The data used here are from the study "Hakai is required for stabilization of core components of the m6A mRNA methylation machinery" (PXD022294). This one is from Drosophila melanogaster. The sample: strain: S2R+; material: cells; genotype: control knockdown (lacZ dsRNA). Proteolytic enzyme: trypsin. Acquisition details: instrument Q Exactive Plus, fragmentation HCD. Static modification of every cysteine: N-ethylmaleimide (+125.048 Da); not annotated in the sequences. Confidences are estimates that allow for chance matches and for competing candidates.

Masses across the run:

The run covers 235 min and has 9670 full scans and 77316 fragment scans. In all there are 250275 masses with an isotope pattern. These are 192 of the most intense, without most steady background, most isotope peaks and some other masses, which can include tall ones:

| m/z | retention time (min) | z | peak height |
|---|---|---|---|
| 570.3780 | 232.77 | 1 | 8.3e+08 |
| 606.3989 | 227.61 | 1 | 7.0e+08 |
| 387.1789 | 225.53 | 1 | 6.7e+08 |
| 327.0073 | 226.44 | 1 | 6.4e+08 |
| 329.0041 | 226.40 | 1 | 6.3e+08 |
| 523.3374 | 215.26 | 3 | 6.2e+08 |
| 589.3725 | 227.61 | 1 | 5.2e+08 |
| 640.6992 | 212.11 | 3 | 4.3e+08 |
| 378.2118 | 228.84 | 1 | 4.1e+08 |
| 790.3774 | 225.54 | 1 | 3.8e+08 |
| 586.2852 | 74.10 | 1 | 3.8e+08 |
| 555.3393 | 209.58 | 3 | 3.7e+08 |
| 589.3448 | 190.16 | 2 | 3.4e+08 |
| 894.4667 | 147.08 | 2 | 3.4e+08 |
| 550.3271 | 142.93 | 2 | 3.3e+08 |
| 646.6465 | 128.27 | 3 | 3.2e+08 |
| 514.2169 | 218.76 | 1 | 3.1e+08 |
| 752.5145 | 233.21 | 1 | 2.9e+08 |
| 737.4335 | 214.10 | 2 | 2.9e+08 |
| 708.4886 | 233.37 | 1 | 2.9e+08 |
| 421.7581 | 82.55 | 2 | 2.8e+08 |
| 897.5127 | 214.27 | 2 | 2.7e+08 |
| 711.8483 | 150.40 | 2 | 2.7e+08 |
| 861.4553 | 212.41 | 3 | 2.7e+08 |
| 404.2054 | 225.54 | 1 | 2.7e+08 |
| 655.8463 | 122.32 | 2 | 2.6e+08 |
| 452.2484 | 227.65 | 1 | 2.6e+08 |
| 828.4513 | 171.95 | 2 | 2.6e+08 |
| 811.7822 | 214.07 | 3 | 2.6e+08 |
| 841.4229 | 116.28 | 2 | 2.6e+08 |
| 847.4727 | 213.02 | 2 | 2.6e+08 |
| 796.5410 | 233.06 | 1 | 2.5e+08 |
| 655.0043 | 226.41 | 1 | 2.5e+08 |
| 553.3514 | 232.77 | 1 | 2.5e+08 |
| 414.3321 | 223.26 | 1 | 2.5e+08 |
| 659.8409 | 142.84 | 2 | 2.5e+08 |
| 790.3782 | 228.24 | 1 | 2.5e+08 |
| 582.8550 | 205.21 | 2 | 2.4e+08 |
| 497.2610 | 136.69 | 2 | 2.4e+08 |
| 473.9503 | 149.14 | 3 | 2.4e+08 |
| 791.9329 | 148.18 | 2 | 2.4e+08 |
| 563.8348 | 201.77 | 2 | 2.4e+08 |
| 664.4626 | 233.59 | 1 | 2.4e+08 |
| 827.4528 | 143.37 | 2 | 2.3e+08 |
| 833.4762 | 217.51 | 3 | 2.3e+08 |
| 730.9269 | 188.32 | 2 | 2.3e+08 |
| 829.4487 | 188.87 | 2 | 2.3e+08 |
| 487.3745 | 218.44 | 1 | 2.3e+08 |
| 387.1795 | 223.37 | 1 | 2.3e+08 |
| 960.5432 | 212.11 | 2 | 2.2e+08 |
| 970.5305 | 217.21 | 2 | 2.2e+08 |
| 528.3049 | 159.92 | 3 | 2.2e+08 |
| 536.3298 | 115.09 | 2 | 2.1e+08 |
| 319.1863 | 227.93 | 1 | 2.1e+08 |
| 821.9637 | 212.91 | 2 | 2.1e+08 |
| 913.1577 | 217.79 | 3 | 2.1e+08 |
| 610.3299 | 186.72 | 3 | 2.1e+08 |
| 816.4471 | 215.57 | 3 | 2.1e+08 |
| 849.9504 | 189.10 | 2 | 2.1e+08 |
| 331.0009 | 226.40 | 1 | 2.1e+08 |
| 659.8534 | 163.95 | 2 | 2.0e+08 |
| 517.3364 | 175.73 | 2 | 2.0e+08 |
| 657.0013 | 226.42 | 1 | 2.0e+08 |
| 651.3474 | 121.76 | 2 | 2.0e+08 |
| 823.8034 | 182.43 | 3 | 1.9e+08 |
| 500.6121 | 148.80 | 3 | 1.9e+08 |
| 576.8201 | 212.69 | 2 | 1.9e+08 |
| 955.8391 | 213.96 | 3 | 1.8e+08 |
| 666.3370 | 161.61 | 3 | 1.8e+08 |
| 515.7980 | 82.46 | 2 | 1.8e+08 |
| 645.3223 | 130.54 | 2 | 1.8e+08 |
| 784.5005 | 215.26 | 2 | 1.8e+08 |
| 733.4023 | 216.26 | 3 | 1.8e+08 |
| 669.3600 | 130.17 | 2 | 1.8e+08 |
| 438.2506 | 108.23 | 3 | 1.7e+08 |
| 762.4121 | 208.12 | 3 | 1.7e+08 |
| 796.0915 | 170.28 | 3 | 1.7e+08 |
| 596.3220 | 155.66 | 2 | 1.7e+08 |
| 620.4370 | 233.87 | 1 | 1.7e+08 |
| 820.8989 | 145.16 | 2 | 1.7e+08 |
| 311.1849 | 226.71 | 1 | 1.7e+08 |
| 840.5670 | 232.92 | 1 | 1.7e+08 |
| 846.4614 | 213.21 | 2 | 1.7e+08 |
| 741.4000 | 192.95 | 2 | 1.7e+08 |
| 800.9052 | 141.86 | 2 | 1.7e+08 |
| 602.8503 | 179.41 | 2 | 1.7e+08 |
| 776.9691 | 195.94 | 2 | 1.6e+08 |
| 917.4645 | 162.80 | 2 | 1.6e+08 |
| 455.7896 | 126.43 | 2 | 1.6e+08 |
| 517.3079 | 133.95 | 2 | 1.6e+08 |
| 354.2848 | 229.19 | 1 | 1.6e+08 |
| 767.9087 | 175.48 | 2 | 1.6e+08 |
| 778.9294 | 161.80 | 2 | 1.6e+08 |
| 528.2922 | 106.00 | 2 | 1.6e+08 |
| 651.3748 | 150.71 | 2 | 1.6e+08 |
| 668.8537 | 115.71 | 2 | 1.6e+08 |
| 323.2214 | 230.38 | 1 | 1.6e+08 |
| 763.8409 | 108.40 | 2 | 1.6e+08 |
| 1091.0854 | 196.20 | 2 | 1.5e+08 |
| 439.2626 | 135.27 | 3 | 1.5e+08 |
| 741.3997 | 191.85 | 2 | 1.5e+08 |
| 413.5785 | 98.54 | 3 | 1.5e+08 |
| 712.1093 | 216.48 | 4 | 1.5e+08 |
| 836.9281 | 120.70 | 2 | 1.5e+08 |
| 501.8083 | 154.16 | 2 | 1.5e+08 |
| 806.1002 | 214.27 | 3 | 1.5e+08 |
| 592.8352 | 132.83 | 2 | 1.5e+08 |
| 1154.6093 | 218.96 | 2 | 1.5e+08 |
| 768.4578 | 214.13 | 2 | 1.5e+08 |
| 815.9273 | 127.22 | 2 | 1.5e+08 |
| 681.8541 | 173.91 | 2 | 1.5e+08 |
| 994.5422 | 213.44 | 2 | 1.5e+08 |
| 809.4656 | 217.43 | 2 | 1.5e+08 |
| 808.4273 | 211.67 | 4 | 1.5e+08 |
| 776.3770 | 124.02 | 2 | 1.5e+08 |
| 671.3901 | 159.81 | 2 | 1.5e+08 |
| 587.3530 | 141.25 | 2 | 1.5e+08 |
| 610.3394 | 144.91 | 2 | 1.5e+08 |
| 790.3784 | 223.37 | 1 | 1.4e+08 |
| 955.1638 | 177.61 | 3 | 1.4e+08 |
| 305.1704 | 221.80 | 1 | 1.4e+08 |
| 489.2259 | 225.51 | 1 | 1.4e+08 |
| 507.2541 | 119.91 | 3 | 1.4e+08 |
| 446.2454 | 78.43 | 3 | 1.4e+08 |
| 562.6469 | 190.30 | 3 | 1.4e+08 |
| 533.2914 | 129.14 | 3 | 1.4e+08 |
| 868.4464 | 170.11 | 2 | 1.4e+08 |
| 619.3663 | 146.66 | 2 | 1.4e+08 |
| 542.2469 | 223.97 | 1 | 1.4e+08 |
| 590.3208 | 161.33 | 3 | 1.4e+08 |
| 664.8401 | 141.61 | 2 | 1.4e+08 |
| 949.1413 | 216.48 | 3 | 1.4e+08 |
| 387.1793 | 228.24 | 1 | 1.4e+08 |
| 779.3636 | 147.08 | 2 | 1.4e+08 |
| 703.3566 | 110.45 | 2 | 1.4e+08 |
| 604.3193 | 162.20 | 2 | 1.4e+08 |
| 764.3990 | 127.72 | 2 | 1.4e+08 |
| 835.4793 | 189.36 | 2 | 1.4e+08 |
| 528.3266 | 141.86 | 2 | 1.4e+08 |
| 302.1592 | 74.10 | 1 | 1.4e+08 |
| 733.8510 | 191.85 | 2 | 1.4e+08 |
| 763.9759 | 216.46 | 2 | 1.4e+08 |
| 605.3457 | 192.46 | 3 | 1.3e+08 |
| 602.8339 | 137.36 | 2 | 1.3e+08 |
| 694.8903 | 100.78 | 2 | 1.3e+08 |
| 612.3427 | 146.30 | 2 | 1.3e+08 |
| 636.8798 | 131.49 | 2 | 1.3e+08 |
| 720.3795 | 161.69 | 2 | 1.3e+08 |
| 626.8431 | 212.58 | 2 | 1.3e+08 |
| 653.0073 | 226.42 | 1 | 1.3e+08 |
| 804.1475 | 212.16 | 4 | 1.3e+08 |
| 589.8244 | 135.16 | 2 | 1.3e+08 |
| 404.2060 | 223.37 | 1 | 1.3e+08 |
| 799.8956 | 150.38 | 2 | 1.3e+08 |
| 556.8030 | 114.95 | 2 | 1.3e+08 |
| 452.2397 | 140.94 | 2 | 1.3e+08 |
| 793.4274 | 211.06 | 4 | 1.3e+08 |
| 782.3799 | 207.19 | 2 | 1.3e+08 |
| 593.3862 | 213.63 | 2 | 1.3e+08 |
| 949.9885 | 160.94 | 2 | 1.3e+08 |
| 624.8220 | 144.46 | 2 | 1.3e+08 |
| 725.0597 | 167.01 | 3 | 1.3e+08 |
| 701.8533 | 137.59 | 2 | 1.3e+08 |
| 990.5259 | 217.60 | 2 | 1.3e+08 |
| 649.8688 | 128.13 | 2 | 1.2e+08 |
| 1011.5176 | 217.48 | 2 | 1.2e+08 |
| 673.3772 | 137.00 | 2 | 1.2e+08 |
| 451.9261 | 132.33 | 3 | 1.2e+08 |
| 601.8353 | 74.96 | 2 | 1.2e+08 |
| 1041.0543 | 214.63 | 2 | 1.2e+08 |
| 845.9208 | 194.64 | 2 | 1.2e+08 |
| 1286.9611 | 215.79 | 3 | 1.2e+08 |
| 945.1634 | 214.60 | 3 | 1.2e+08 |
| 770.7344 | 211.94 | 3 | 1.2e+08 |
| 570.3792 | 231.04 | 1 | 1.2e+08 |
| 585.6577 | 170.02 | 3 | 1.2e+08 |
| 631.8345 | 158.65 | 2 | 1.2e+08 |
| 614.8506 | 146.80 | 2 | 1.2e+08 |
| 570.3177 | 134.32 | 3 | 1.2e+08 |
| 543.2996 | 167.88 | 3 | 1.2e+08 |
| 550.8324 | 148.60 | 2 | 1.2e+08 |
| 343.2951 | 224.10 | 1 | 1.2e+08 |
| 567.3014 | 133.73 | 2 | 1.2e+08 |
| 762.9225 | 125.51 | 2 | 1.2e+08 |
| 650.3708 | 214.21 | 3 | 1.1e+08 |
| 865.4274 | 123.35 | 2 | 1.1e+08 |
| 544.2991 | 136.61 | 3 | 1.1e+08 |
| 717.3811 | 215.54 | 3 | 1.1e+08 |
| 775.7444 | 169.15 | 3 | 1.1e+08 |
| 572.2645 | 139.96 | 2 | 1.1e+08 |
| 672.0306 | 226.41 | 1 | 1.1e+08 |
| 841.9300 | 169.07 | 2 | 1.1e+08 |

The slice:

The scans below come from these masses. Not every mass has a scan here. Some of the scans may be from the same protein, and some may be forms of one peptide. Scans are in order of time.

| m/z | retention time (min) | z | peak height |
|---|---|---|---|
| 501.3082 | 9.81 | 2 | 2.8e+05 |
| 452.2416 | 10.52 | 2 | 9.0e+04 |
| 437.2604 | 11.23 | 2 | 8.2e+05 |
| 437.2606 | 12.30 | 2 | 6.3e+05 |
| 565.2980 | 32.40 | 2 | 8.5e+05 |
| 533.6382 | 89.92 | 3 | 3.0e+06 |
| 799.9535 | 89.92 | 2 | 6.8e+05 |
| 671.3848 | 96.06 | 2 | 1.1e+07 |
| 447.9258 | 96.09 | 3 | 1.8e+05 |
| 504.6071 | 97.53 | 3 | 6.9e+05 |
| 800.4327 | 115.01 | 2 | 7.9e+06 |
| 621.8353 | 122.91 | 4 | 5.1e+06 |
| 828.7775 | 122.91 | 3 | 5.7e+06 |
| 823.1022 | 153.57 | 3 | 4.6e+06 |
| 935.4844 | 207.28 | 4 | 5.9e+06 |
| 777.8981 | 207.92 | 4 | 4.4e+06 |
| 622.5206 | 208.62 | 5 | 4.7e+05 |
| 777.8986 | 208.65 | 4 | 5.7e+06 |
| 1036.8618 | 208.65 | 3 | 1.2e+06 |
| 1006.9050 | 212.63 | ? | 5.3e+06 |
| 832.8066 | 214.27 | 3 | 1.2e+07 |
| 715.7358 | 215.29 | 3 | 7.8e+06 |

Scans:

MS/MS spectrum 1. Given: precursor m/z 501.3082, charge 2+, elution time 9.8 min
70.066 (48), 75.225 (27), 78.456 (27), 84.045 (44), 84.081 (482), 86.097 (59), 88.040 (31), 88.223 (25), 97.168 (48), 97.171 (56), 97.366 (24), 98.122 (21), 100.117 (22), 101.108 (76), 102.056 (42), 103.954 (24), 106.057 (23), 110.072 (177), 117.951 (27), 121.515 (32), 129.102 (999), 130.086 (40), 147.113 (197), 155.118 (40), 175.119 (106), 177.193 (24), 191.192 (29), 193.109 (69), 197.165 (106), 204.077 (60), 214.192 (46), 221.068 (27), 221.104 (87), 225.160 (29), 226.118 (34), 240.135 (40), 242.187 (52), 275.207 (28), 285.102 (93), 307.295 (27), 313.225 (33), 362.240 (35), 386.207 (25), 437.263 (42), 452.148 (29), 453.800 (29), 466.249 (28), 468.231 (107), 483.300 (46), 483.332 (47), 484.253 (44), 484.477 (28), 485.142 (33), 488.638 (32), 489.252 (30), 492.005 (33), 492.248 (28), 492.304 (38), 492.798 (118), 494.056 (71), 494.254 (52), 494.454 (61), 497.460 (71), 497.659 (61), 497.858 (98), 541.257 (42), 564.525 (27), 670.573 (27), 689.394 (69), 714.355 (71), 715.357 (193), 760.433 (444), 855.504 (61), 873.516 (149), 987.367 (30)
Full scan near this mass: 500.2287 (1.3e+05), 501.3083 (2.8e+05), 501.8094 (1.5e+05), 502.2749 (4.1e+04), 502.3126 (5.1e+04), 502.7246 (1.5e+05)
Rank 1: KIAGGNVSKK
Assignment confidence: confident, 99%
Matched peaks:
ion	m/z
y1	147.113
y2	275.207
y3	362.240
y7	689.394
y8	760.433
y9	873.516
y9 2+	437.263
b2	242.187
b3	313.225
b9	855.504
y1-H2O	129.102
y1-NH3	130.086
b2-NH3	225.160
a1	101.108
a2	214.192
precursor-H2O 2+	492.304
precursor-NH3 2+	492.798
immonium K-NH3	84.081
immonium L/I	86.097

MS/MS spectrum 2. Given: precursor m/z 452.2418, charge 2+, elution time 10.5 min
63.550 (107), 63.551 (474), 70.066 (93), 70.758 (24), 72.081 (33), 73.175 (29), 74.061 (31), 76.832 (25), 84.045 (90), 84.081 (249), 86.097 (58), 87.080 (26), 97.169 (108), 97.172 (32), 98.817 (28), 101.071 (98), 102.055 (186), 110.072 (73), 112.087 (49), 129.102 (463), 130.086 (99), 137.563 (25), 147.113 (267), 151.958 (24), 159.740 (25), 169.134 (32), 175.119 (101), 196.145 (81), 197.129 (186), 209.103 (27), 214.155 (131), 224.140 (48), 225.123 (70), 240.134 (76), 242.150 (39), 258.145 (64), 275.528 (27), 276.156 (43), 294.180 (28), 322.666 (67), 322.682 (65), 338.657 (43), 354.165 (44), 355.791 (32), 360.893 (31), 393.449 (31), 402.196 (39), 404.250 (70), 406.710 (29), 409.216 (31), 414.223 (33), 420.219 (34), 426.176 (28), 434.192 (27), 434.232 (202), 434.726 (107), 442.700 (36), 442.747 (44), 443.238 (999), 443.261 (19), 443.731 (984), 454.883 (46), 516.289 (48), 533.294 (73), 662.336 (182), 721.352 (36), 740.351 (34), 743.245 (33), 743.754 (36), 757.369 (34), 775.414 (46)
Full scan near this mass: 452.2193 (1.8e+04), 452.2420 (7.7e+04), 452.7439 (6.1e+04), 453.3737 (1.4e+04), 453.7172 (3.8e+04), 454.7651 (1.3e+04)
Rank 1: QLEEKEK
Assignment confidence: confident, 99%
Matched peaks:
ion	m/z
y1	147.113
y2	276.156
y3	404.250
y4	533.294
y5	662.336
y6	775.414
b2	242.150
b6	757.369
y1-H2O	129.102
y1-NH3	130.086
y2-H2O	258.145
y5-H2O 2+	322.666
b2-H2O	224.140
b2-NH3	225.123
b3-NH3	354.165
b6-NH3	740.351
a1	101.071
a2	214.155
precursor-H2O 2+	443.238
precursor-NH3 2+	443.731
immonium E-H2O	84.045
immonium K-NH3	84.081
immonium L/I	86.097
immonium E	102.055

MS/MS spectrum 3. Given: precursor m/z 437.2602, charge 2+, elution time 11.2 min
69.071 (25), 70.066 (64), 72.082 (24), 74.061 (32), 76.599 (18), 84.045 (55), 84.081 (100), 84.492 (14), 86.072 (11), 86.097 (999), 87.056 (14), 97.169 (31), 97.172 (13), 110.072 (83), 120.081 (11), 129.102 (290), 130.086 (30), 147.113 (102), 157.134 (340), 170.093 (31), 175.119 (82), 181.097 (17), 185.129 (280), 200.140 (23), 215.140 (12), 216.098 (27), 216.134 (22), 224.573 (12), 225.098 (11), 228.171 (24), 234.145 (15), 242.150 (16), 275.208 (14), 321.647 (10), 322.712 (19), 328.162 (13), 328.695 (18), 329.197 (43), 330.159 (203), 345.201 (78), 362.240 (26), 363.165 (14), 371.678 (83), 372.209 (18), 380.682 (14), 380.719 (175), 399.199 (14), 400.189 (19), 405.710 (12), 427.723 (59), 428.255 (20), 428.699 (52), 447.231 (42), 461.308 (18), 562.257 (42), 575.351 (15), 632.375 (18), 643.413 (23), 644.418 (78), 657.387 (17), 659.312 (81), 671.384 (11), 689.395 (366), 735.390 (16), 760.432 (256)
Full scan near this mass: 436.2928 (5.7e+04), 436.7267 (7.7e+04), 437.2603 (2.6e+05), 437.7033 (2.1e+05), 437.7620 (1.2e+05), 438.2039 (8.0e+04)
Relative to scan 1, this peptide measures about 128.10 Da lighter. Shared peaks include that scan's y1, y2, y3, y7 and y8. Moved by the same mass: that scan's b3 to 185.129 (b2 here).
Rank 1: IAGGNVSKK
Assignment confidence: confident, 99%
Matched peaks:
ion	m/z
y1	147.113
y2	275.208
y3	362.240
y4	461.308
y5	575.351
y6	632.375
y7	689.395
y7 2+	345.201
y8	760.432
y8 2+	380.719
b2	185.129
b3	242.150
y1-H2O	129.102
y1-NH3	130.086
y7-H2O	671.384
y8-NH3 2+	372.209
a2	157.134
precursor-H2O 2+	428.255
SK internal	216.134
GGNV internal	328.162
immonium V	72.082
immonium K-NH3	84.081
immonium L/I	86.097
immonium N	87.056

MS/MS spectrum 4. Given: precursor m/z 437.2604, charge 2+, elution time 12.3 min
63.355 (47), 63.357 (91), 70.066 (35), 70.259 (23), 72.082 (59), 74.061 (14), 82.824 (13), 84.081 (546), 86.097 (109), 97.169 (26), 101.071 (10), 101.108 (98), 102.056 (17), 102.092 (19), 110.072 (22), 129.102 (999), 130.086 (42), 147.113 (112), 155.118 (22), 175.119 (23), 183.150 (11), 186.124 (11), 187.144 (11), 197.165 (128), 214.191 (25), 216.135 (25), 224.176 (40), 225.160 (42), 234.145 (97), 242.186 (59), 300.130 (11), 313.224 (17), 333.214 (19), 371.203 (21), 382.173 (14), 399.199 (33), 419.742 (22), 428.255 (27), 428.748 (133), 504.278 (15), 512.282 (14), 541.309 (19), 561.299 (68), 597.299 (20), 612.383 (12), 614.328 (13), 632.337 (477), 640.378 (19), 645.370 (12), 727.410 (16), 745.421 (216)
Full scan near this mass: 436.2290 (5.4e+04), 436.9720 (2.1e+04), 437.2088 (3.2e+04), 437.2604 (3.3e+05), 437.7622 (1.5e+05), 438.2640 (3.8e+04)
Against scan 1, this peptide measures about 128.10 Da lighter. Shared peaks include scan 1's b2, b3 and y1. Moved by the same mass: scan 1's b9 to 727.410 (b8 here), y3 to 234.145 (y2 here), y7 to 561.299 (y6 here), y8 to 632.337 (y7 here), y9 to 745.421 (y8 here).
Rank 1: KIAGGNVSK
Assignment confidence: confident, 99%
Matched peaks:
ion	m/z
y1	147.113
y2	234.145
y3	333.214
y5	504.278
y6	561.299
y7	632.337
y8	745.421
b2	242.186
b3	313.224
b6	541.309
b7	640.378
b8	727.410
y1-H2O	129.102
y1-NH3	130.086
y2-H2O	216.135
y7-H2O	614.328
b2-H2O	224.176
b2-NH3	225.160
a1	101.108
a2	214.191
a7	612.383
precursor-H2O 2+	428.255
precursor-NH3 2+	428.748
AGGN internal	300.130
immonium V	72.082
immonium K-NH3	84.081
immonium L/I	86.097

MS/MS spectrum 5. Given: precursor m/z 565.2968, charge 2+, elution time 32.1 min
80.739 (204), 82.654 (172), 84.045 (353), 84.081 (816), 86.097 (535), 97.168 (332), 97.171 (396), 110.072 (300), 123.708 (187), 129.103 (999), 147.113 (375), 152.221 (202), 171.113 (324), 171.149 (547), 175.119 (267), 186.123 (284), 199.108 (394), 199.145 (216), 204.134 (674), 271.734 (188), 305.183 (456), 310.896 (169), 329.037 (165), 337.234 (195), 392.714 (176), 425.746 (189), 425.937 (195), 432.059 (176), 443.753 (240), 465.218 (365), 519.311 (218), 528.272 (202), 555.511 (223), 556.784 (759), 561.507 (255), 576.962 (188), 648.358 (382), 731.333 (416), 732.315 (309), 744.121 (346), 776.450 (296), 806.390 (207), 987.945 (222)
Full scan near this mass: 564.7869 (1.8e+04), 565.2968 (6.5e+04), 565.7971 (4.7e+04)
Rank 1: [-17.0265]-QNQKETLTGK
Assignment confidence: confident, 99%
Matched peaks:
ion	m/z
y1	147.113
y2	204.134
y3	305.183
y5	519.311
y6	648.358
y7	776.450
y1-H2O	129.103
y2-H2O	186.123
y8-H2O 2+	443.753
a1	84.045
precursor-NH3 2+	556.784
immonium K-NH3	84.081
immonium L/I	86.097

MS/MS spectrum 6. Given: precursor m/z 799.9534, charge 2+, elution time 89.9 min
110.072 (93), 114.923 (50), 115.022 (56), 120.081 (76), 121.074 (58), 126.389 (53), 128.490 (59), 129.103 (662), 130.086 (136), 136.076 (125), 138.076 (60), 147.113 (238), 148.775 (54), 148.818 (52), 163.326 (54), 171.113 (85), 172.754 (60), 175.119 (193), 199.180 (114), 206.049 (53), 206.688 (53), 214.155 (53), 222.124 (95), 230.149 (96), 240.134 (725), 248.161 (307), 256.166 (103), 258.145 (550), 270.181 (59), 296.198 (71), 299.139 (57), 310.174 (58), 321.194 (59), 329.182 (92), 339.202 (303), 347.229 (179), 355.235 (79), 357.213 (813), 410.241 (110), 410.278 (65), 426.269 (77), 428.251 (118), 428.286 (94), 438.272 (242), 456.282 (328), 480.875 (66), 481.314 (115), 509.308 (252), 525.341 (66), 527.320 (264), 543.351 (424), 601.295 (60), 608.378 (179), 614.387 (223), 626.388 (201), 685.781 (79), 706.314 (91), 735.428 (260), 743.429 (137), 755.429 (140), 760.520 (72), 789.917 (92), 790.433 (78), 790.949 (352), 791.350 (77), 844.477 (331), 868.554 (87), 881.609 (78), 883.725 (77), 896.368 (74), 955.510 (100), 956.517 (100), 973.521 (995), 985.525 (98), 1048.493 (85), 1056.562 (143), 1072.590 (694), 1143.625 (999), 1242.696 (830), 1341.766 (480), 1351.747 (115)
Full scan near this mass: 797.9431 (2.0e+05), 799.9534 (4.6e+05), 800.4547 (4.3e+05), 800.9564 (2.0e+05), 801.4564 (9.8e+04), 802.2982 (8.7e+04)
Rank 1: EKVVAVETEAPVVTK
Assignment confidence: confident, 99%
Matched peaks:
ion	m/z
y1	147.113
y2	248.161
y3	347.229
y5	543.351
y6	614.387
y7	743.429
y8	844.477
y9	973.521
y10	1072.590
y11	1143.625
y12	1242.696
y13	1341.766
y14 2+	735.428
b2	258.145
b3	357.213
b4	456.282
b5	527.320
b6	626.388
b7	755.429
b9	985.525
b10	1056.562
b13	1351.747
y1-H2O	129.103
y1-NH3	130.086
y4-H2O	428.286
y5-H2O	525.341
y9-H2O	955.510
b2-H2O	240.134
b3-H2O	339.202
b4-H2O	438.272
b5-H2O	509.308
b6-H2O	608.378
a2	230.149
precursor-H2O 2+	790.949
VA internal	171.113
VVA internal	270.181
PVV internal	296.198
y9-H2O iso1	956.517

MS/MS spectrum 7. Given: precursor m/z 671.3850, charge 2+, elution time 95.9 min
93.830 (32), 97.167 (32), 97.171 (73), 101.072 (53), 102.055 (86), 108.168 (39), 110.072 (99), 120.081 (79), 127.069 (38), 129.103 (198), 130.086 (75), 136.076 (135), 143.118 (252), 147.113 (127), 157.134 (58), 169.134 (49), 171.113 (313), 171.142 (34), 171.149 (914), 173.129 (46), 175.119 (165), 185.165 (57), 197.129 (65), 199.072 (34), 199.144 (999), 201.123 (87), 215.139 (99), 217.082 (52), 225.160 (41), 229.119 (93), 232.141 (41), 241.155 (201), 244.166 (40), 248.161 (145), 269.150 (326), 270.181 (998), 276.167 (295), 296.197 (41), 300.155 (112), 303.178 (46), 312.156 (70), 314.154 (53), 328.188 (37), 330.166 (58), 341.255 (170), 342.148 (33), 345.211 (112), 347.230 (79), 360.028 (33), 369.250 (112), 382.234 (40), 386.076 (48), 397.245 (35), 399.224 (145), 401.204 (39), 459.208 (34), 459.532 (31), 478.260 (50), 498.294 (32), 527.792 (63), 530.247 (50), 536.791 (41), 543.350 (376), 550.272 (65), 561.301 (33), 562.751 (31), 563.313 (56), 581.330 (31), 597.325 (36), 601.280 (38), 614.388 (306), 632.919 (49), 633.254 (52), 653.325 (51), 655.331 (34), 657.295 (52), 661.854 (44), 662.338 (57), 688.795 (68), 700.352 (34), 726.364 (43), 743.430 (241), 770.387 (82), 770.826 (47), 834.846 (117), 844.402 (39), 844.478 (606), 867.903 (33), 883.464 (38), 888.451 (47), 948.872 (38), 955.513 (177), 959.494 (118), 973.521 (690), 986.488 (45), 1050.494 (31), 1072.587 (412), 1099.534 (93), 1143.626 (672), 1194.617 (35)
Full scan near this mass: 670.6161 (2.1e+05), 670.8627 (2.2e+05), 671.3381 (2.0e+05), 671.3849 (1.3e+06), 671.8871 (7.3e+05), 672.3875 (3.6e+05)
Compared with scan 6, this peptide measures about 257.14 Da lighter. The peaks in common include scan 6's y3, y5, y6, y7, y8, y9, y10 and y11. Moved by the same mass: scan 6's b4 to 199.144 (b2 here), b5 to 270.181 (b3 here), b6 to 369.250 (b4 here), b7 to 498.294 (b5 here).
Rank 1: VVAVETEAPVVTK
Assignment confidence: confident, 99%
Matched peaks:
ion	m/z
y1	147.113
y2	248.161
y3	347.230
y5	543.350
y6	614.388
y7	743.430
y8	844.478
y9	973.521
y10	1072.587
y11	1143.626
b2	199.144
b3	270.181
b4	369.250
b5	498.294
y1-H2O	129.103
y1-NH3	130.086
y9-H2O	955.513
y9-H2O 2+	478.260
y10-H2O 2+	527.792
y11-H2O 2+	563.313
b6-H2O	581.330
a2	171.149
a4	341.255
VA-CO internal	143.118
PV-CO internal	169.134
VA internal	171.113
VT-CO internal	173.129
PV internal	197.129
VT internal	201.123
VE internal	229.119
PVV internal	296.197
AVE internal	300.155
VET-H2O internal	312.156
VET internal	330.166
PVVT internal	397.245
VAVE internal	399.224
AVET internal	401.204
VETE internal	459.208
immonium E	102.055

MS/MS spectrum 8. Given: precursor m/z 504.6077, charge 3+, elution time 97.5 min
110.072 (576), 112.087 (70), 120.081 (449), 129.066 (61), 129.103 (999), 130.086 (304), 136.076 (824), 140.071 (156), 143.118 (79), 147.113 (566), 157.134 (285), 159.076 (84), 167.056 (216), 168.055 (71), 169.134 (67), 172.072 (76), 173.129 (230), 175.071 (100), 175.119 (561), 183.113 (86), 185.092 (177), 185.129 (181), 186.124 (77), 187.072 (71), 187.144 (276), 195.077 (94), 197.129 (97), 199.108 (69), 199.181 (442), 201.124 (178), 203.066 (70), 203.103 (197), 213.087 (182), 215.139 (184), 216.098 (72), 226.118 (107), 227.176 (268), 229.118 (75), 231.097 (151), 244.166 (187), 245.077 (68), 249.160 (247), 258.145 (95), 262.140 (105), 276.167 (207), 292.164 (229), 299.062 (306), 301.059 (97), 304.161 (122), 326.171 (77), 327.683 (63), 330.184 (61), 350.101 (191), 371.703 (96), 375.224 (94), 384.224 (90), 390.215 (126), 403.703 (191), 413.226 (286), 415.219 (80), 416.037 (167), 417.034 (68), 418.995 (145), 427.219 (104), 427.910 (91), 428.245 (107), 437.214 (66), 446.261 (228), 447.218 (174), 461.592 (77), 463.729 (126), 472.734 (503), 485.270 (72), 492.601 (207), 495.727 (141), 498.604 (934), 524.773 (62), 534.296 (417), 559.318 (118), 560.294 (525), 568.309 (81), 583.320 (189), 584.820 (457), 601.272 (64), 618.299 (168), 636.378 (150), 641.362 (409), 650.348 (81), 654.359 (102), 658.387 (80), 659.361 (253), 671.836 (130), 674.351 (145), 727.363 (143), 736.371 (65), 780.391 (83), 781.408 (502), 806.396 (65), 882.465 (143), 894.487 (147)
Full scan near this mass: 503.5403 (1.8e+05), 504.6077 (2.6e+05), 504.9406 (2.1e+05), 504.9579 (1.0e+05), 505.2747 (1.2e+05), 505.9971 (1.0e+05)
Rank 1: ETLTGKDLAHALDK
Assignment confidence: confident, 99%
Matched peaks:
ion	m/z
y1	147.113
y2	262.140
y3	375.224
y4	446.261
y5	583.320
y5 2+	292.164
y6	654.359
y6 2+	327.683
y7 2+	384.224
y8	882.465
y10 2+	534.296
y11 2+	584.820
y11 3+	390.215
y12 2+	641.362
y12 3+	427.910
y13 3+	461.592
b2	231.097
y1-H2O	129.103
y1-NH3	130.086
b2-H2O	213.087
b3-H2O	326.171
b4-H2O	427.219
b7-H2O	727.363
b10-H2O 2+	524.773
b11-H2O 2+	560.294
b13-H2O 2+	674.351
a2	203.103
precursor-H2O 3+	498.604
DLAH internal	437.214
immonium H	110.072
y12 3+ iso1	428.245

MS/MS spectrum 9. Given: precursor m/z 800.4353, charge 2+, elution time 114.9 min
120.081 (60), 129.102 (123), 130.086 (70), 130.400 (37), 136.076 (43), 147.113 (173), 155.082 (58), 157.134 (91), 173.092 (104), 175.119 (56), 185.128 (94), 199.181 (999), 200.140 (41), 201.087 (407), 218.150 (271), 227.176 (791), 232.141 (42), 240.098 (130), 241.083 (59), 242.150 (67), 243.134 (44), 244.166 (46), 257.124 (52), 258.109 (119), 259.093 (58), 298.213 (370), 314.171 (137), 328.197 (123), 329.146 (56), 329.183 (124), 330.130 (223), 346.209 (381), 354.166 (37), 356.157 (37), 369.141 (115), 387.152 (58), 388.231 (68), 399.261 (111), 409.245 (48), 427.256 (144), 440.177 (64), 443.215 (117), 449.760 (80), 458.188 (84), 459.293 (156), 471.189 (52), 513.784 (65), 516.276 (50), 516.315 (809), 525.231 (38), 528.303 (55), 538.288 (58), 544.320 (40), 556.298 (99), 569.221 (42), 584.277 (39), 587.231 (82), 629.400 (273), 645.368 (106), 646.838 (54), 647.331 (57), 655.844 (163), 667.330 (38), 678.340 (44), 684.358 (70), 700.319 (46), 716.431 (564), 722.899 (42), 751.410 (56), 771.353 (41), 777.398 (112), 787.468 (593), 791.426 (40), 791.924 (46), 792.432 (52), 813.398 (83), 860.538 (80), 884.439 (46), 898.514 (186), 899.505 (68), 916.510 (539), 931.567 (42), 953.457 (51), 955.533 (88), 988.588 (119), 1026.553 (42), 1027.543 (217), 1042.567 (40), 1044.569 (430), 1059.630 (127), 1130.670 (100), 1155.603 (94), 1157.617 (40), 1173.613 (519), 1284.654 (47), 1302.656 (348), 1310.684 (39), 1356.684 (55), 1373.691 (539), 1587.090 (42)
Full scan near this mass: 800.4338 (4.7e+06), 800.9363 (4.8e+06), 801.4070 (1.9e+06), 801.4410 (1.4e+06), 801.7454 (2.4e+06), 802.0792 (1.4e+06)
Rank 1: LLAEEQEASIGIQAK
Assignment confidence: confident, 99%
Matched peaks:
ion	m/z
y1	147.113
y2	218.150
y3	346.209
y4	459.293
y5	516.315
y6	629.400
y7	716.431
y8	787.468
y9	916.510
y10	1044.569
y11	1173.613
y12	1302.656
y13	1373.691
b2	227.176
b3	298.213
b4	427.256
b5	556.298
b6	684.358
b7	813.398
b8	884.439
y1-H2O	129.102
y1-NH3	130.086
y2-H2O	200.140
y3-H2O	328.197
y3-NH3	329.183
y10-H2O	1026.553
y10-NH3	1027.543
y10-H2O 2+	513.784
y11-H2O	1155.603
y12-H2O	1284.654
y13-H2O 2+	678.340
b4-H2O	409.245
b5-H2O	538.288
b6-NH3	667.330
b9-H2O	953.457
a2	199.181
a4	399.261
a5	528.303
precursor-H2O 2+	791.426
precursor-NH3 2+	791.924
LA-CO internal	157.134
AE-CO internal	173.092
LA internal	185.128
AE internal	201.087
EQ-H2O internal	240.098
EE-H2O internal	241.083
IQ internal	242.150
EQ internal	258.109
EE internal	259.093
LAE internal	314.171
QEA internal	329.146
AEE internal	330.130
EEQ-H2O internal	369.141
EEQ internal	387.152
LAEE internal	443.215
AEEQ internal	458.188
precursor-NH3 2+ iso1	792.432
Further peaks fit a co-eluting peptide: VGANEAAGASFLIRPK (2+), giving y2 244.166, y7 860.538, y8 931.567, y9 988.588, y10 1059.630, y11 1130.670

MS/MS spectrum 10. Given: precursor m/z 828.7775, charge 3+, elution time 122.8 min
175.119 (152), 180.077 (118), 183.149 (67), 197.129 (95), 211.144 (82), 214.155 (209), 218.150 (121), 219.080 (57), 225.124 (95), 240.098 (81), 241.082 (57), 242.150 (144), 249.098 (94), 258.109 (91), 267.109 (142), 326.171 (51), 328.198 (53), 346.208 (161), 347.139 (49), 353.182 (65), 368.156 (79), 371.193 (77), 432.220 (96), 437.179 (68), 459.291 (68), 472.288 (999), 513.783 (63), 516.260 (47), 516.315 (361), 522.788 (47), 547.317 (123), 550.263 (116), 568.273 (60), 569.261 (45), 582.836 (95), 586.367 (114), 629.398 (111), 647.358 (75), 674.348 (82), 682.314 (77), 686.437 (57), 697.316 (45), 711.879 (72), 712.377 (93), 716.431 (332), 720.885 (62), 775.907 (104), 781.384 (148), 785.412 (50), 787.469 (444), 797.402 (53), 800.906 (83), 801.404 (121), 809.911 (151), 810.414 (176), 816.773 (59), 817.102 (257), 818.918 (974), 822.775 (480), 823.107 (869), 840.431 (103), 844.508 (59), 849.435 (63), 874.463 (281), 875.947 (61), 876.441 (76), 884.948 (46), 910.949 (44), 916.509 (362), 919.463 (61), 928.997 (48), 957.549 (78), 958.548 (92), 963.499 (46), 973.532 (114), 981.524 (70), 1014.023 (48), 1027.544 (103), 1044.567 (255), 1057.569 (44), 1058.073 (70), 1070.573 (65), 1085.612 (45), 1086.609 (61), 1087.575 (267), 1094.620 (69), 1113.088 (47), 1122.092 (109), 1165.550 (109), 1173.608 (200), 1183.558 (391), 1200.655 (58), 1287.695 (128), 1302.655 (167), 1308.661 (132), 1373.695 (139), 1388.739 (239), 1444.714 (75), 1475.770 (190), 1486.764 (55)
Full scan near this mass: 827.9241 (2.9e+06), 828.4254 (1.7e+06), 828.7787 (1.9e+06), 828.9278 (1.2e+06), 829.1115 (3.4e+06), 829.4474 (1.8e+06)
Against scan 9, the neutral mass is about 884.45 Da heavier. Recurring here: scan 9's y6, y7, y8, y9, y10, y11, y12 and y13.
Rank 1: QLEEKEKLLAEEQEASIGIQAK
Assignment confidence: confident, 99%
Matched peaks:
ion	m/z
y2	218.150
y3	346.208
y4	459.291
y5	516.315
y6	629.398
y7	716.431
y8	787.469
y9	916.509
y10	1044.567
y10 2+	522.788
y11	1173.608
y12	1302.655
y13	1373.695
y14	1486.764
y17 2+	928.997
y19 2+	1057.569
y20 2+	1122.092
b2	242.150
b3	371.193
b12 2+	720.885
b14 2+	849.435
b15 2+	884.948
y3-H2O	328.198
y10-NH3	1027.544
y10-H2O 2+	513.783
y20-H2O 2+	1113.088
b2-NH3	225.124
b3-H2O	353.182
b8-NH3	981.524
b9-H2O 2+	547.317
b10-H2O 2+	582.836
b11-H2O 2+	647.358
b12-H2O 2+	711.879
b13-H2O 2+	775.907
b14-H2O 2+	840.431
b15-H2O 2+	875.947
b15-NH3 2+	876.441
b16-H2O 2+	919.463
a2	214.155
precursor-H2O 3+	822.775
precursor-NH3 3+	823.107
EQ-H2O internal	240.098
EQ internal	258.109
b12-H2O 2+ iso1	712.377
y19 2+ iso1	1058.073

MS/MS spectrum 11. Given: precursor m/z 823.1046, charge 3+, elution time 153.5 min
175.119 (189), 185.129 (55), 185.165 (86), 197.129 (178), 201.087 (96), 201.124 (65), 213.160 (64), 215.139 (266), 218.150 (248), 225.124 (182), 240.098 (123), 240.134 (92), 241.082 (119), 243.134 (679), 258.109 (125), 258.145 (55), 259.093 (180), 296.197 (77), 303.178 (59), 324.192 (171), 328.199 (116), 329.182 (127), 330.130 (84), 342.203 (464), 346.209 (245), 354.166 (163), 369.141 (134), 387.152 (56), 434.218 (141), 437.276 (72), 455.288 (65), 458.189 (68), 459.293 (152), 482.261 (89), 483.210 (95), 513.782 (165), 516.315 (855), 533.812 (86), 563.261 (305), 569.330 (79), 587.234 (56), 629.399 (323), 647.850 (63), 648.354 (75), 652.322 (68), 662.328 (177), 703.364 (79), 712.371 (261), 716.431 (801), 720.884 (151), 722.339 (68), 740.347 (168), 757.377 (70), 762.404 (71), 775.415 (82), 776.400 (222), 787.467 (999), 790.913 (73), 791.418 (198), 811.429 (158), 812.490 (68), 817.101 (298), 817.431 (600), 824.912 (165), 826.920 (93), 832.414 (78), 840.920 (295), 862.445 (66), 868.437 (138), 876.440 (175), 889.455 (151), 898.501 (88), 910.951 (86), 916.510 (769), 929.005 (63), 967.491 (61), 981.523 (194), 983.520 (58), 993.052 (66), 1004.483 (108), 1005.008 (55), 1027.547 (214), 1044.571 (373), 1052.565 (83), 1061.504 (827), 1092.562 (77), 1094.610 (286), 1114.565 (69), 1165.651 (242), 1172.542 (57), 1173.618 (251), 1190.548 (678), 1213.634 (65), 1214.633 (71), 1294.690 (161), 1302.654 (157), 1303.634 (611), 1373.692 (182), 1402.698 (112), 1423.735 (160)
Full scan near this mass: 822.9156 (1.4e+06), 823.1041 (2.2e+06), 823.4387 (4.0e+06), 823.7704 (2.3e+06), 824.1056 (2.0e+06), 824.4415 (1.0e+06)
Relative to scan 10, this peptide measures about 17.02 Da lighter. Recurring here: that scan's y7, y8, y9, y10, y11, y12, y13 and y17 2+. Shifted by that mass, divided by the ion's charge: that scan's b3 to 354.166, b12 2+ to 712.371, b14 2+ to 840.920, b15 2+ to 876.440.
Rank 1: [-17.0265]-QLEEKEKLLAEEQEASIGIQAK
Assignment confidence: confident, 99%
Matched peaks:
ion	m/z
y2	218.150
y3	346.209
y4	459.293
y5	516.315
y6	629.399
y7	716.431
y8	787.467
y9	916.510
y10	1044.571
y11	1173.618
y12	1302.654
y13	1373.692
y17 2+	929.005
y18 2+	993.052
b2	225.124
b3	354.166
b4	483.210
b6	740.347
b7	868.437
b8	981.523
b9	1094.610
b10	1165.651
b11	1294.690
b11 2+	647.850
b12	1423.735
b12 2+	712.371
b13 2+	776.400
b14 2+	840.920
b15 2+	876.440
b18 2+	1005.008
y2-NH3	201.124
y3-H2O	328.199
y3-NH3	329.182
y9-H2O	898.501
y10-NH3	1027.547
y10-H2O 2+	513.782
b6-H2O	722.339
b8-H2O 2+	482.261
b12-H2O 2+	703.364
b14-NH3 2+	832.414
b16-H2O 2+	910.951
b17-H2O 2+	967.491
a2	197.129
precursor-H2O 3+	817.101
precursor-NH3 3+	817.431
LA internal	185.129
AE internal	201.087
LE-CO internal	215.139
EQ-H2O internal	240.098
EK-H2O internal	240.134
EE-H2O internal	241.082
LE internal	243.134
EQ internal	258.109
EK internal	258.145
EE internal	259.093
AEE internal	330.130
EEQ-H2O internal	369.141
EEQ internal	387.152
AEEQ internal	458.189
b11 2+ iso1	648.354

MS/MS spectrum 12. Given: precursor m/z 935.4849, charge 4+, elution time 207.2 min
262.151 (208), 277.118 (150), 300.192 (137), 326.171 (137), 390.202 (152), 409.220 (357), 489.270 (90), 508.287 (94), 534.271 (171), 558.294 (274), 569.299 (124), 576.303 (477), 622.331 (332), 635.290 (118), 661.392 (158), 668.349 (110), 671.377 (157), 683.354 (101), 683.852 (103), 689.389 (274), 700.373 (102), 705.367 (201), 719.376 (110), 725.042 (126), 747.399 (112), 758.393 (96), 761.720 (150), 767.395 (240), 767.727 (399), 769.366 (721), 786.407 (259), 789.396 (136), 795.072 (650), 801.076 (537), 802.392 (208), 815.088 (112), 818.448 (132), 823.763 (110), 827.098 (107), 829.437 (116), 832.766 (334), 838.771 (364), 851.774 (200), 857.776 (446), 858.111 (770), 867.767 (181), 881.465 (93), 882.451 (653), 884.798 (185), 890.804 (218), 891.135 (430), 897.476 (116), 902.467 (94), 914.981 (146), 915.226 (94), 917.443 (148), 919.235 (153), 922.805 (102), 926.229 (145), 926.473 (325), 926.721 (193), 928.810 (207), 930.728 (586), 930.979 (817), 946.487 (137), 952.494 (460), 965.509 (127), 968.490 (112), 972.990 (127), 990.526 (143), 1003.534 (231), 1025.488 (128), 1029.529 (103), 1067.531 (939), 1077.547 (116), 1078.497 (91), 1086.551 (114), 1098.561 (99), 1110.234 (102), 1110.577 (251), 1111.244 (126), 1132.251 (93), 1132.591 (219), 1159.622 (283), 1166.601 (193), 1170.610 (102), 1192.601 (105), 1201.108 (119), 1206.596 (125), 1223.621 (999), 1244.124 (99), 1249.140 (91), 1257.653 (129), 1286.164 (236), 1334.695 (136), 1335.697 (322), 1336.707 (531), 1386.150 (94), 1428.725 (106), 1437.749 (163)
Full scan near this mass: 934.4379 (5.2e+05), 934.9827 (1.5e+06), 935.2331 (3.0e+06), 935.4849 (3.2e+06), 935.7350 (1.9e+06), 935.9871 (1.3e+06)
Rank 1: ETLTGKDLAHALDKLADHQNQTIGVNALM[+15.9949]NVFSR selected as M+2
Assignment confidence: confident, 99%
Matched peaks:
ion	m/z
y2	262.151
y3	409.220
y4	508.287
y5	622.331
y6	769.366
y7	882.451
y9	1067.531
y9 2+	534.271
y10	1166.601
y11	1223.621
y12	1336.707
y13	1437.749
y13 2+	719.376
y17 2+	972.990
y22 2+	1244.124
y24 3+	891.135
b11 2+	569.299
b13 2+	683.354
b14 2+	747.399
b18 2+	965.509
b19 2+	1029.529
b20 2+	1086.551
b21 3+	767.395
b22 2+	1201.108
b22 3+	801.076
b23 2+	1257.653
b23 3+	838.771
b24 2+	1286.164
b24 3+	857.776
b25 2+	1335.697
b25 3+	890.804
b26 3+	928.810
b27 3+	952.494
b31 3+	1110.234
y6-CH4SO	705.367
y7-CH4SO	818.448
y9-CH4SO	1003.534
y11-CH4SO	1159.622
y11-NH3	1206.596
b3-H2O	326.171
b20-H2O 2+	1077.547
b22-NH3 2+	1192.601
b23-NH3 2+	1249.140
precursor-NH3 4+	930.728
b13 2+ iso1	683.852
b21 3+ iso1	767.727
b24 3+ iso1	858.111
precursor-NH3 4+ iso1	930.979
b31 3+ iso1	1110.577

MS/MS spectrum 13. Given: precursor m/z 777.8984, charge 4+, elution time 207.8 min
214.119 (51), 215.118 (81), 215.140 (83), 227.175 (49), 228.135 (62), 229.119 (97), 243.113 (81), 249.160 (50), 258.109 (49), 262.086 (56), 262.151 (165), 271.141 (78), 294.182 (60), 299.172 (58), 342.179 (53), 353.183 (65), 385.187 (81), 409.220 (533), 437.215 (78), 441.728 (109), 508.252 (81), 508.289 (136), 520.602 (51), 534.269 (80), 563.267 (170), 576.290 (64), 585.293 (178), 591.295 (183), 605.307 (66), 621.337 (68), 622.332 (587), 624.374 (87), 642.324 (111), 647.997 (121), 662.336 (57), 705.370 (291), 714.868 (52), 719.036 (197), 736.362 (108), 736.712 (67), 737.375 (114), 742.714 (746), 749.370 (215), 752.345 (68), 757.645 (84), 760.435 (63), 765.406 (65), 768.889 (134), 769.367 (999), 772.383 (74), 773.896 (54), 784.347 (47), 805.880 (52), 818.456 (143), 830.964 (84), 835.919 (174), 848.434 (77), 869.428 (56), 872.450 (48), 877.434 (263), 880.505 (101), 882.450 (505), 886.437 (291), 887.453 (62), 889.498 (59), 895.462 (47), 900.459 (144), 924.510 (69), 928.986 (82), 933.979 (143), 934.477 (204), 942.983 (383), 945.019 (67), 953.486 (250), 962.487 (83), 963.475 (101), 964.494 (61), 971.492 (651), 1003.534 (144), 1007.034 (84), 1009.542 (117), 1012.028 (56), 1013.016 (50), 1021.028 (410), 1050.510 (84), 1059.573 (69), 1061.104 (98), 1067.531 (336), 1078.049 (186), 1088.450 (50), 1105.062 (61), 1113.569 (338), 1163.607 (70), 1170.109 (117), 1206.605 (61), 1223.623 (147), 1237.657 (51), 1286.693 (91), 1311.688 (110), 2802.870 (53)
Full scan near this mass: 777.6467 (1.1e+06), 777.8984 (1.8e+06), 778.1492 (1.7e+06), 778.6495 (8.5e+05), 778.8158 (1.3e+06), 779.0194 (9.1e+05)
Rank 1: DLAHALDKLADHQNQTIGVNALM[+15.9949]NVFSR selected as M+1
Assignment confidence: confident, 99%
Matched peaks:
ion	m/z
y2	262.151
y3	409.220
y4	508.289
y5	622.332
y6	769.367
y6 2+	385.187
y7	882.450
y7 2+	441.728
y8	953.486
y9	1067.531
y9 2+	534.269
y11	1223.623
b2	229.119
b4	437.215
b5	508.252
b6	621.337
b7	736.362
b11	1163.607
b13 2+	714.868
b15 2+	835.919
b16 2+	886.437
b16 3+	591.295
b17 2+	942.983
b18 2+	971.492
b18 3+	647.997
b19 2+	1021.028
b20 2+	1078.049
b20 3+	719.036
b21 2+	1113.569
b21 3+	742.714
b22 2+	1170.109
b25 3+	900.459
y5-NH3	605.307
y6-CH4SO	705.370
y6-NH3	752.345
y7-CH4SO	818.456
y9-CH4SO	1003.534
y9-NH3	1050.510
y11-NH3	1206.605
y16-H2O 2+	895.462
b12-NH3 2+	642.324
b16-H2O 2+	877.434
b17-H2O 2+	933.979
b17-NH3 2+	934.477
b18-H2O 2+	962.487
b19-H2O 2+	1012.028
b21-NH3 2+	1105.062
VN internal	214.119
TI internal	215.140
M[+15.9949]N internal	262.086
GVN internal	271.141
NAL internal	299.172
GVNA internal	342.179

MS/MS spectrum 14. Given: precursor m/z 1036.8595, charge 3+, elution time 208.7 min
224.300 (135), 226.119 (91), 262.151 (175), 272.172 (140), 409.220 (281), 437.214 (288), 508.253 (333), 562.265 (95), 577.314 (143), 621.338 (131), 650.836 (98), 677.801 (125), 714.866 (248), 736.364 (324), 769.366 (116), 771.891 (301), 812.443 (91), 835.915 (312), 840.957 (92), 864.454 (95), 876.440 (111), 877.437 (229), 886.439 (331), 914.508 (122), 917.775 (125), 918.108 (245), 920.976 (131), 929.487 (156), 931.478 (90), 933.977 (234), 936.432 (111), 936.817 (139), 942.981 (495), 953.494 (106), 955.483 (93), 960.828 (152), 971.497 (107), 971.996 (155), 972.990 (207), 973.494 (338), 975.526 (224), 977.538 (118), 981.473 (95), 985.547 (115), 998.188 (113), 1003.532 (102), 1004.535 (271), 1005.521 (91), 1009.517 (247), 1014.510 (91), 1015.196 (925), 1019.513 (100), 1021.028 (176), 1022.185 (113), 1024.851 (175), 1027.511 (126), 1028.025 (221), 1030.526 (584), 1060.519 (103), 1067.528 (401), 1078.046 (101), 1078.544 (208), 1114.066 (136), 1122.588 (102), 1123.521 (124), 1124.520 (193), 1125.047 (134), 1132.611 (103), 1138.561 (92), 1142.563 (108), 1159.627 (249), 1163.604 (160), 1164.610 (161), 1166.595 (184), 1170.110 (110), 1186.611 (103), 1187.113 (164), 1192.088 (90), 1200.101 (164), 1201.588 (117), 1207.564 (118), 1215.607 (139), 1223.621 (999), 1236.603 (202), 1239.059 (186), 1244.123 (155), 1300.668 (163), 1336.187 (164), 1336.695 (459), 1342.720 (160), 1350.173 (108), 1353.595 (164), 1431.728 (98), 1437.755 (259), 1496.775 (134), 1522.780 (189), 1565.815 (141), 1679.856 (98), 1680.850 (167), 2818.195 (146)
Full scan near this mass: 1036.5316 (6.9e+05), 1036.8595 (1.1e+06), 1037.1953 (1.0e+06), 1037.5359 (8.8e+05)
Rank 1: DLAHALDKLADHQNQTIGVNALM[+15.9949]NVFSR selected as M+1
Assignment confidence: confident, 99%
Matched peaks:
ion	m/z
y2	262.151
y3	409.220
y6	769.366
y8	953.494
y9	1067.528
y10	1166.595
y11	1223.621
y12	1336.695
y13	1437.755
y14	1565.815
y15	1679.856
y17 2+	972.990
y21 2+	1186.611
y22 2+	1244.123
y24 2+	1336.187
y25 3+	936.817
y27 2+	1496.775
y27 3+	998.188
b4	437.214
b5	508.253
b6	621.338
b7	736.364
b8	864.454
b9	977.538
b11	1163.604
b12	1300.668
b12 2+	650.836
b13 2+	714.866
b14 2+	771.891
b15 2+	835.915
b16 2+	886.439
b17 2+	942.981
b18 2+	971.497
b19 2+	1021.028
b20 2+	1078.046
b22 2+	1170.110
b25 2+	1350.173
y9-CH4SO	1003.532
y11-CH4SO	1159.627
y26-NH3 2+	1431.728
b16-H2O 2+	877.437
b17-H2O 2+	933.977
precursor-CH4SO 3+	1015.196
precursor-H2O 3+	1030.526
b18 2+ iso1	971.996
y17 2+ iso1	973.494
y9-CH4SO iso1	1004.535
b20 2+ iso1	1078.544
b11 iso1	1164.610
y21 2+ iso1	1187.113
y15 iso1	1680.850

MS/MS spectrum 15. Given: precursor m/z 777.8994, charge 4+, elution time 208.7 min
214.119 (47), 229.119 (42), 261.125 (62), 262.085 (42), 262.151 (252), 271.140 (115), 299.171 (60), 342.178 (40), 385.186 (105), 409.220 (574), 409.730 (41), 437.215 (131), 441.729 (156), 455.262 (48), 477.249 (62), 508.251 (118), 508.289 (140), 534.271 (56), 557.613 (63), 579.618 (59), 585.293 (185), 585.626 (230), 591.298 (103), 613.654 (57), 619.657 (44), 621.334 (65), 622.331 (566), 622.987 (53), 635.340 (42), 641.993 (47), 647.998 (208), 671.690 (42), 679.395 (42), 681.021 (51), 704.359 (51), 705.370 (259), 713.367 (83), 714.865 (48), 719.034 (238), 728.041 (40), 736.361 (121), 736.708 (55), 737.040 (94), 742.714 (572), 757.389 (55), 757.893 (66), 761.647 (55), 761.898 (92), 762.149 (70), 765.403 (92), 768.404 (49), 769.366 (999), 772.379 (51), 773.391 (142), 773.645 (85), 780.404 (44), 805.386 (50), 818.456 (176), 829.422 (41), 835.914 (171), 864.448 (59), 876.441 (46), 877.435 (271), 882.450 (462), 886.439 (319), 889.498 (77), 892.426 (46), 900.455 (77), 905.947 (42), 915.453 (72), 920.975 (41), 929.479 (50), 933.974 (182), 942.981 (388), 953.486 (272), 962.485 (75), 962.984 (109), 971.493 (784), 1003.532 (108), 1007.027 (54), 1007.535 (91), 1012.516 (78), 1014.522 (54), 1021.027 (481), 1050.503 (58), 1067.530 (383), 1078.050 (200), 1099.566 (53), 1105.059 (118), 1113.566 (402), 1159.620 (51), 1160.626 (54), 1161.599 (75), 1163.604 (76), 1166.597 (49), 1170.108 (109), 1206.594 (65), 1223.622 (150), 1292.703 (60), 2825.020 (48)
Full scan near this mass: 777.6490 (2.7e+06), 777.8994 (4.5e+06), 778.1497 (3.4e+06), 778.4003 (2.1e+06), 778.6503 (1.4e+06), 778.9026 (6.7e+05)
Rank 1: DLAHALDKLADHQNQTIGVNALM[+15.9949]NVFSR selected as M+1
Assignment confidence: confident, 99%
Matched peaks:
ion	m/z
y2	262.151
y3	409.220
y4	508.289
y5	622.331
y6	769.366
y6 2+	385.186
y7	882.450
y7 2+	441.729
y8	953.486
y8 2+	477.249
y9	1067.530
y9 2+	534.271
y10	1166.597
y11	1223.622
b2	229.119
b4	437.215
b5	508.251
b6	621.334
b7	736.361
b11	1163.604
b13 2+	714.865
b15 2+	835.914
b15 3+	557.613
b16 2+	886.439
b16 3+	591.298
b17 2+	942.981
b18 2+	971.493
b18 3+	647.998
b19 2+	1021.027
b19 3+	681.021
b20 2+	1078.050
b20 3+	719.034
b21 2+	1113.566
b21 3+	742.714
b22 2+	1170.108
b22 3+	780.404
b23 3+	829.422
b25 3+	900.455
y6-CH4SO	705.370
y7-CH4SO	818.456
y7-CH4SO 2+	409.730
y9-CH4SO	1003.532
y9-NH3	1050.503
y11-CH4SO	1159.620
y11-NH3	1206.594
b16-H2O 2+	877.435
b17-H2O 2+	933.974
b18-H2O 2+	962.485
b18-NH3 2+	962.984
b19-NH3 2+	1012.516
b21-NH3 2+	1105.059
b22-NH3 2+	1161.599
precursor-CH4SO 4+	761.647
precursor-NH3 4+	773.391
VN internal	214.119
LM[+15.9949] internal	261.125
M[+15.9949]N internal	262.085
GVN internal	271.140
NAL internal	299.171
GVNA internal	342.178
precursor-CH4SO 4+ iso1	761.898
precursor-CH4SO 4+ iso2	762.149
precursor-NH3 4+ iso1	773.645
y11-CH4SO iso1	1160.626

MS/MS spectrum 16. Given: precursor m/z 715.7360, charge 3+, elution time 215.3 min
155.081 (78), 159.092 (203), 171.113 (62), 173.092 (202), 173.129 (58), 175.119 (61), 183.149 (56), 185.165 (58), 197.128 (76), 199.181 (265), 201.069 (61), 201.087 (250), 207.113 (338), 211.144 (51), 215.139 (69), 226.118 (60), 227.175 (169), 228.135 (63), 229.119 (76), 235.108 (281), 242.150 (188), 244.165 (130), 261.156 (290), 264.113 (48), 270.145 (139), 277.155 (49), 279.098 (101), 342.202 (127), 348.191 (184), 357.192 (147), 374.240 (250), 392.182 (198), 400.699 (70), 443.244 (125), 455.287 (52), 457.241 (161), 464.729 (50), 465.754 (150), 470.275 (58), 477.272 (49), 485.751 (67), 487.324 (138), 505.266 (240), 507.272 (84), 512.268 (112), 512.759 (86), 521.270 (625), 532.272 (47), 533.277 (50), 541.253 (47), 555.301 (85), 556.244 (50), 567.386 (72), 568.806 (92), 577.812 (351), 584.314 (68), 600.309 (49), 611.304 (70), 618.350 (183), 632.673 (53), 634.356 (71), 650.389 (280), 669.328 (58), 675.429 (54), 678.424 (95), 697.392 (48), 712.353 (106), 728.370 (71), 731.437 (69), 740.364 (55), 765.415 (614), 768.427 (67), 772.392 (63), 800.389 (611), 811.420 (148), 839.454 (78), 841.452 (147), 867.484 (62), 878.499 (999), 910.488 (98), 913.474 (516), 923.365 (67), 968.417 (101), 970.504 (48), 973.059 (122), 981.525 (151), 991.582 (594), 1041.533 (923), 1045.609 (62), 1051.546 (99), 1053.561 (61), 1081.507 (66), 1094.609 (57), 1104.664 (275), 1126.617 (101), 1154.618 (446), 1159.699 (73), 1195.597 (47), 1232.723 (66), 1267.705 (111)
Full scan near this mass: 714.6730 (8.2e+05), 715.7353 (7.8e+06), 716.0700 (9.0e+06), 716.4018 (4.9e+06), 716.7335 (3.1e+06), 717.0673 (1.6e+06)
Rank 1: AELNRSEIQILIDYLLNK
Assignment confidence: confident, 99%
Matched peaks:
ion	m/z
y2	261.156
y3	374.240
y4	487.324
y4 2+	244.165
y5	650.389
y6	765.415
y7	878.499
y8	991.582
y9	1104.664
y10	1232.723
y16 2+	973.059
b2	201.087
b5	584.314
b7	800.389
b7 2+	400.699
b8	913.474
b8 2+	457.241
b9	1041.533
b9 2+	521.270
b10	1154.618
b10 2+	577.812
b11	1267.705
b11 2+	634.356
b7-NH3 2+	392.182
b9-H2O 2+	512.268
b9-NH3 2+	512.759
b10-H2O 2+	568.806
a2	173.092
a7	772.392
a10	1126.617
IL-CO internal	199.181
IL internal	227.175
LN internal	228.135
ID internal	229.119
IQ internal	242.150
YL internal	277.155
DY internal	279.098
LID internal	342.202
ILID internal	455.287
LIDY internal	505.266

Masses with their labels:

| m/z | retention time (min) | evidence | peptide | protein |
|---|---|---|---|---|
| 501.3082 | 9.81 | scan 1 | KIAGGNVSKK | alt |
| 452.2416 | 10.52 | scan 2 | QLEEKEK | alt |
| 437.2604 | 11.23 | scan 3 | IAGGNVSKK | alt |
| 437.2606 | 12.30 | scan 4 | KIAGGNVSK | alt |
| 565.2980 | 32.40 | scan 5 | [-17.0265]-QNQKETLTGK | alt |
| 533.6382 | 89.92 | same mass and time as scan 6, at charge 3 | EKVVAVETEAPVVTK | alt |
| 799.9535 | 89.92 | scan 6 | EKVVAVETEAPVVTK | alt |
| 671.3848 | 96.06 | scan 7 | VVAVETEAPVVTK | alt |
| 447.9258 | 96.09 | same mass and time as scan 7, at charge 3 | VVAVETEAPVVTK | alt |
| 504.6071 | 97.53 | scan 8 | ETLTGKDLAHALDK | alt |
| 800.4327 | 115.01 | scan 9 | LLAEEQEASIGIQAK | alt |
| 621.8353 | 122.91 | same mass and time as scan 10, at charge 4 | QLEEKEKLLAEEQEASIGIQAK | alt |
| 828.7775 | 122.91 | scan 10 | QLEEKEKLLAEEQEASIGIQAK | alt |
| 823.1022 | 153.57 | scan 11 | [-17.0265]-QLEEKEKLLAEEQEASIGIQAK | alt |
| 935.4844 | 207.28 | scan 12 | ETLTGKDLAHALDKLADHQNQTIGVNALM[+15.9949]NVFSR selected as M+2 | alt |
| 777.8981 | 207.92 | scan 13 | DLAHALDKLADHQNQTIGVNALM[+15.9949]NVFSR selected as M+1 | alt |
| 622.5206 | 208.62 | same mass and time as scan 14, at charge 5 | DLAHALDKLADHQNQTIGVNALM[+15.9949]NVFSR selected as M+1 | alt |
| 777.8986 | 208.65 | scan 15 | DLAHALDKLADHQNQTIGVNALM[+15.9949]NVFSR selected as M+1 | alt |
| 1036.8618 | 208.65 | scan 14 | DLAHALDKLADHQNQTIGVNALM[+15.9949]NVFSR selected as M+1 | alt |
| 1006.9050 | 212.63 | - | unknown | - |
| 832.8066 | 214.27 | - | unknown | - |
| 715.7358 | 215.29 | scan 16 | AELNRSEIQILIDYLLNK | alt |

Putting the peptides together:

- Scans 1, 2, 3, 4, 5, 6, 7, 8, 9, 10, 11, 12, 13, 14, 15 and 16: 13 peptides of Aluminum tubes, isoform G (alt, Q960Y8). These scans cover residues 217-241, 275-330 and 352-373 of its 874 residues.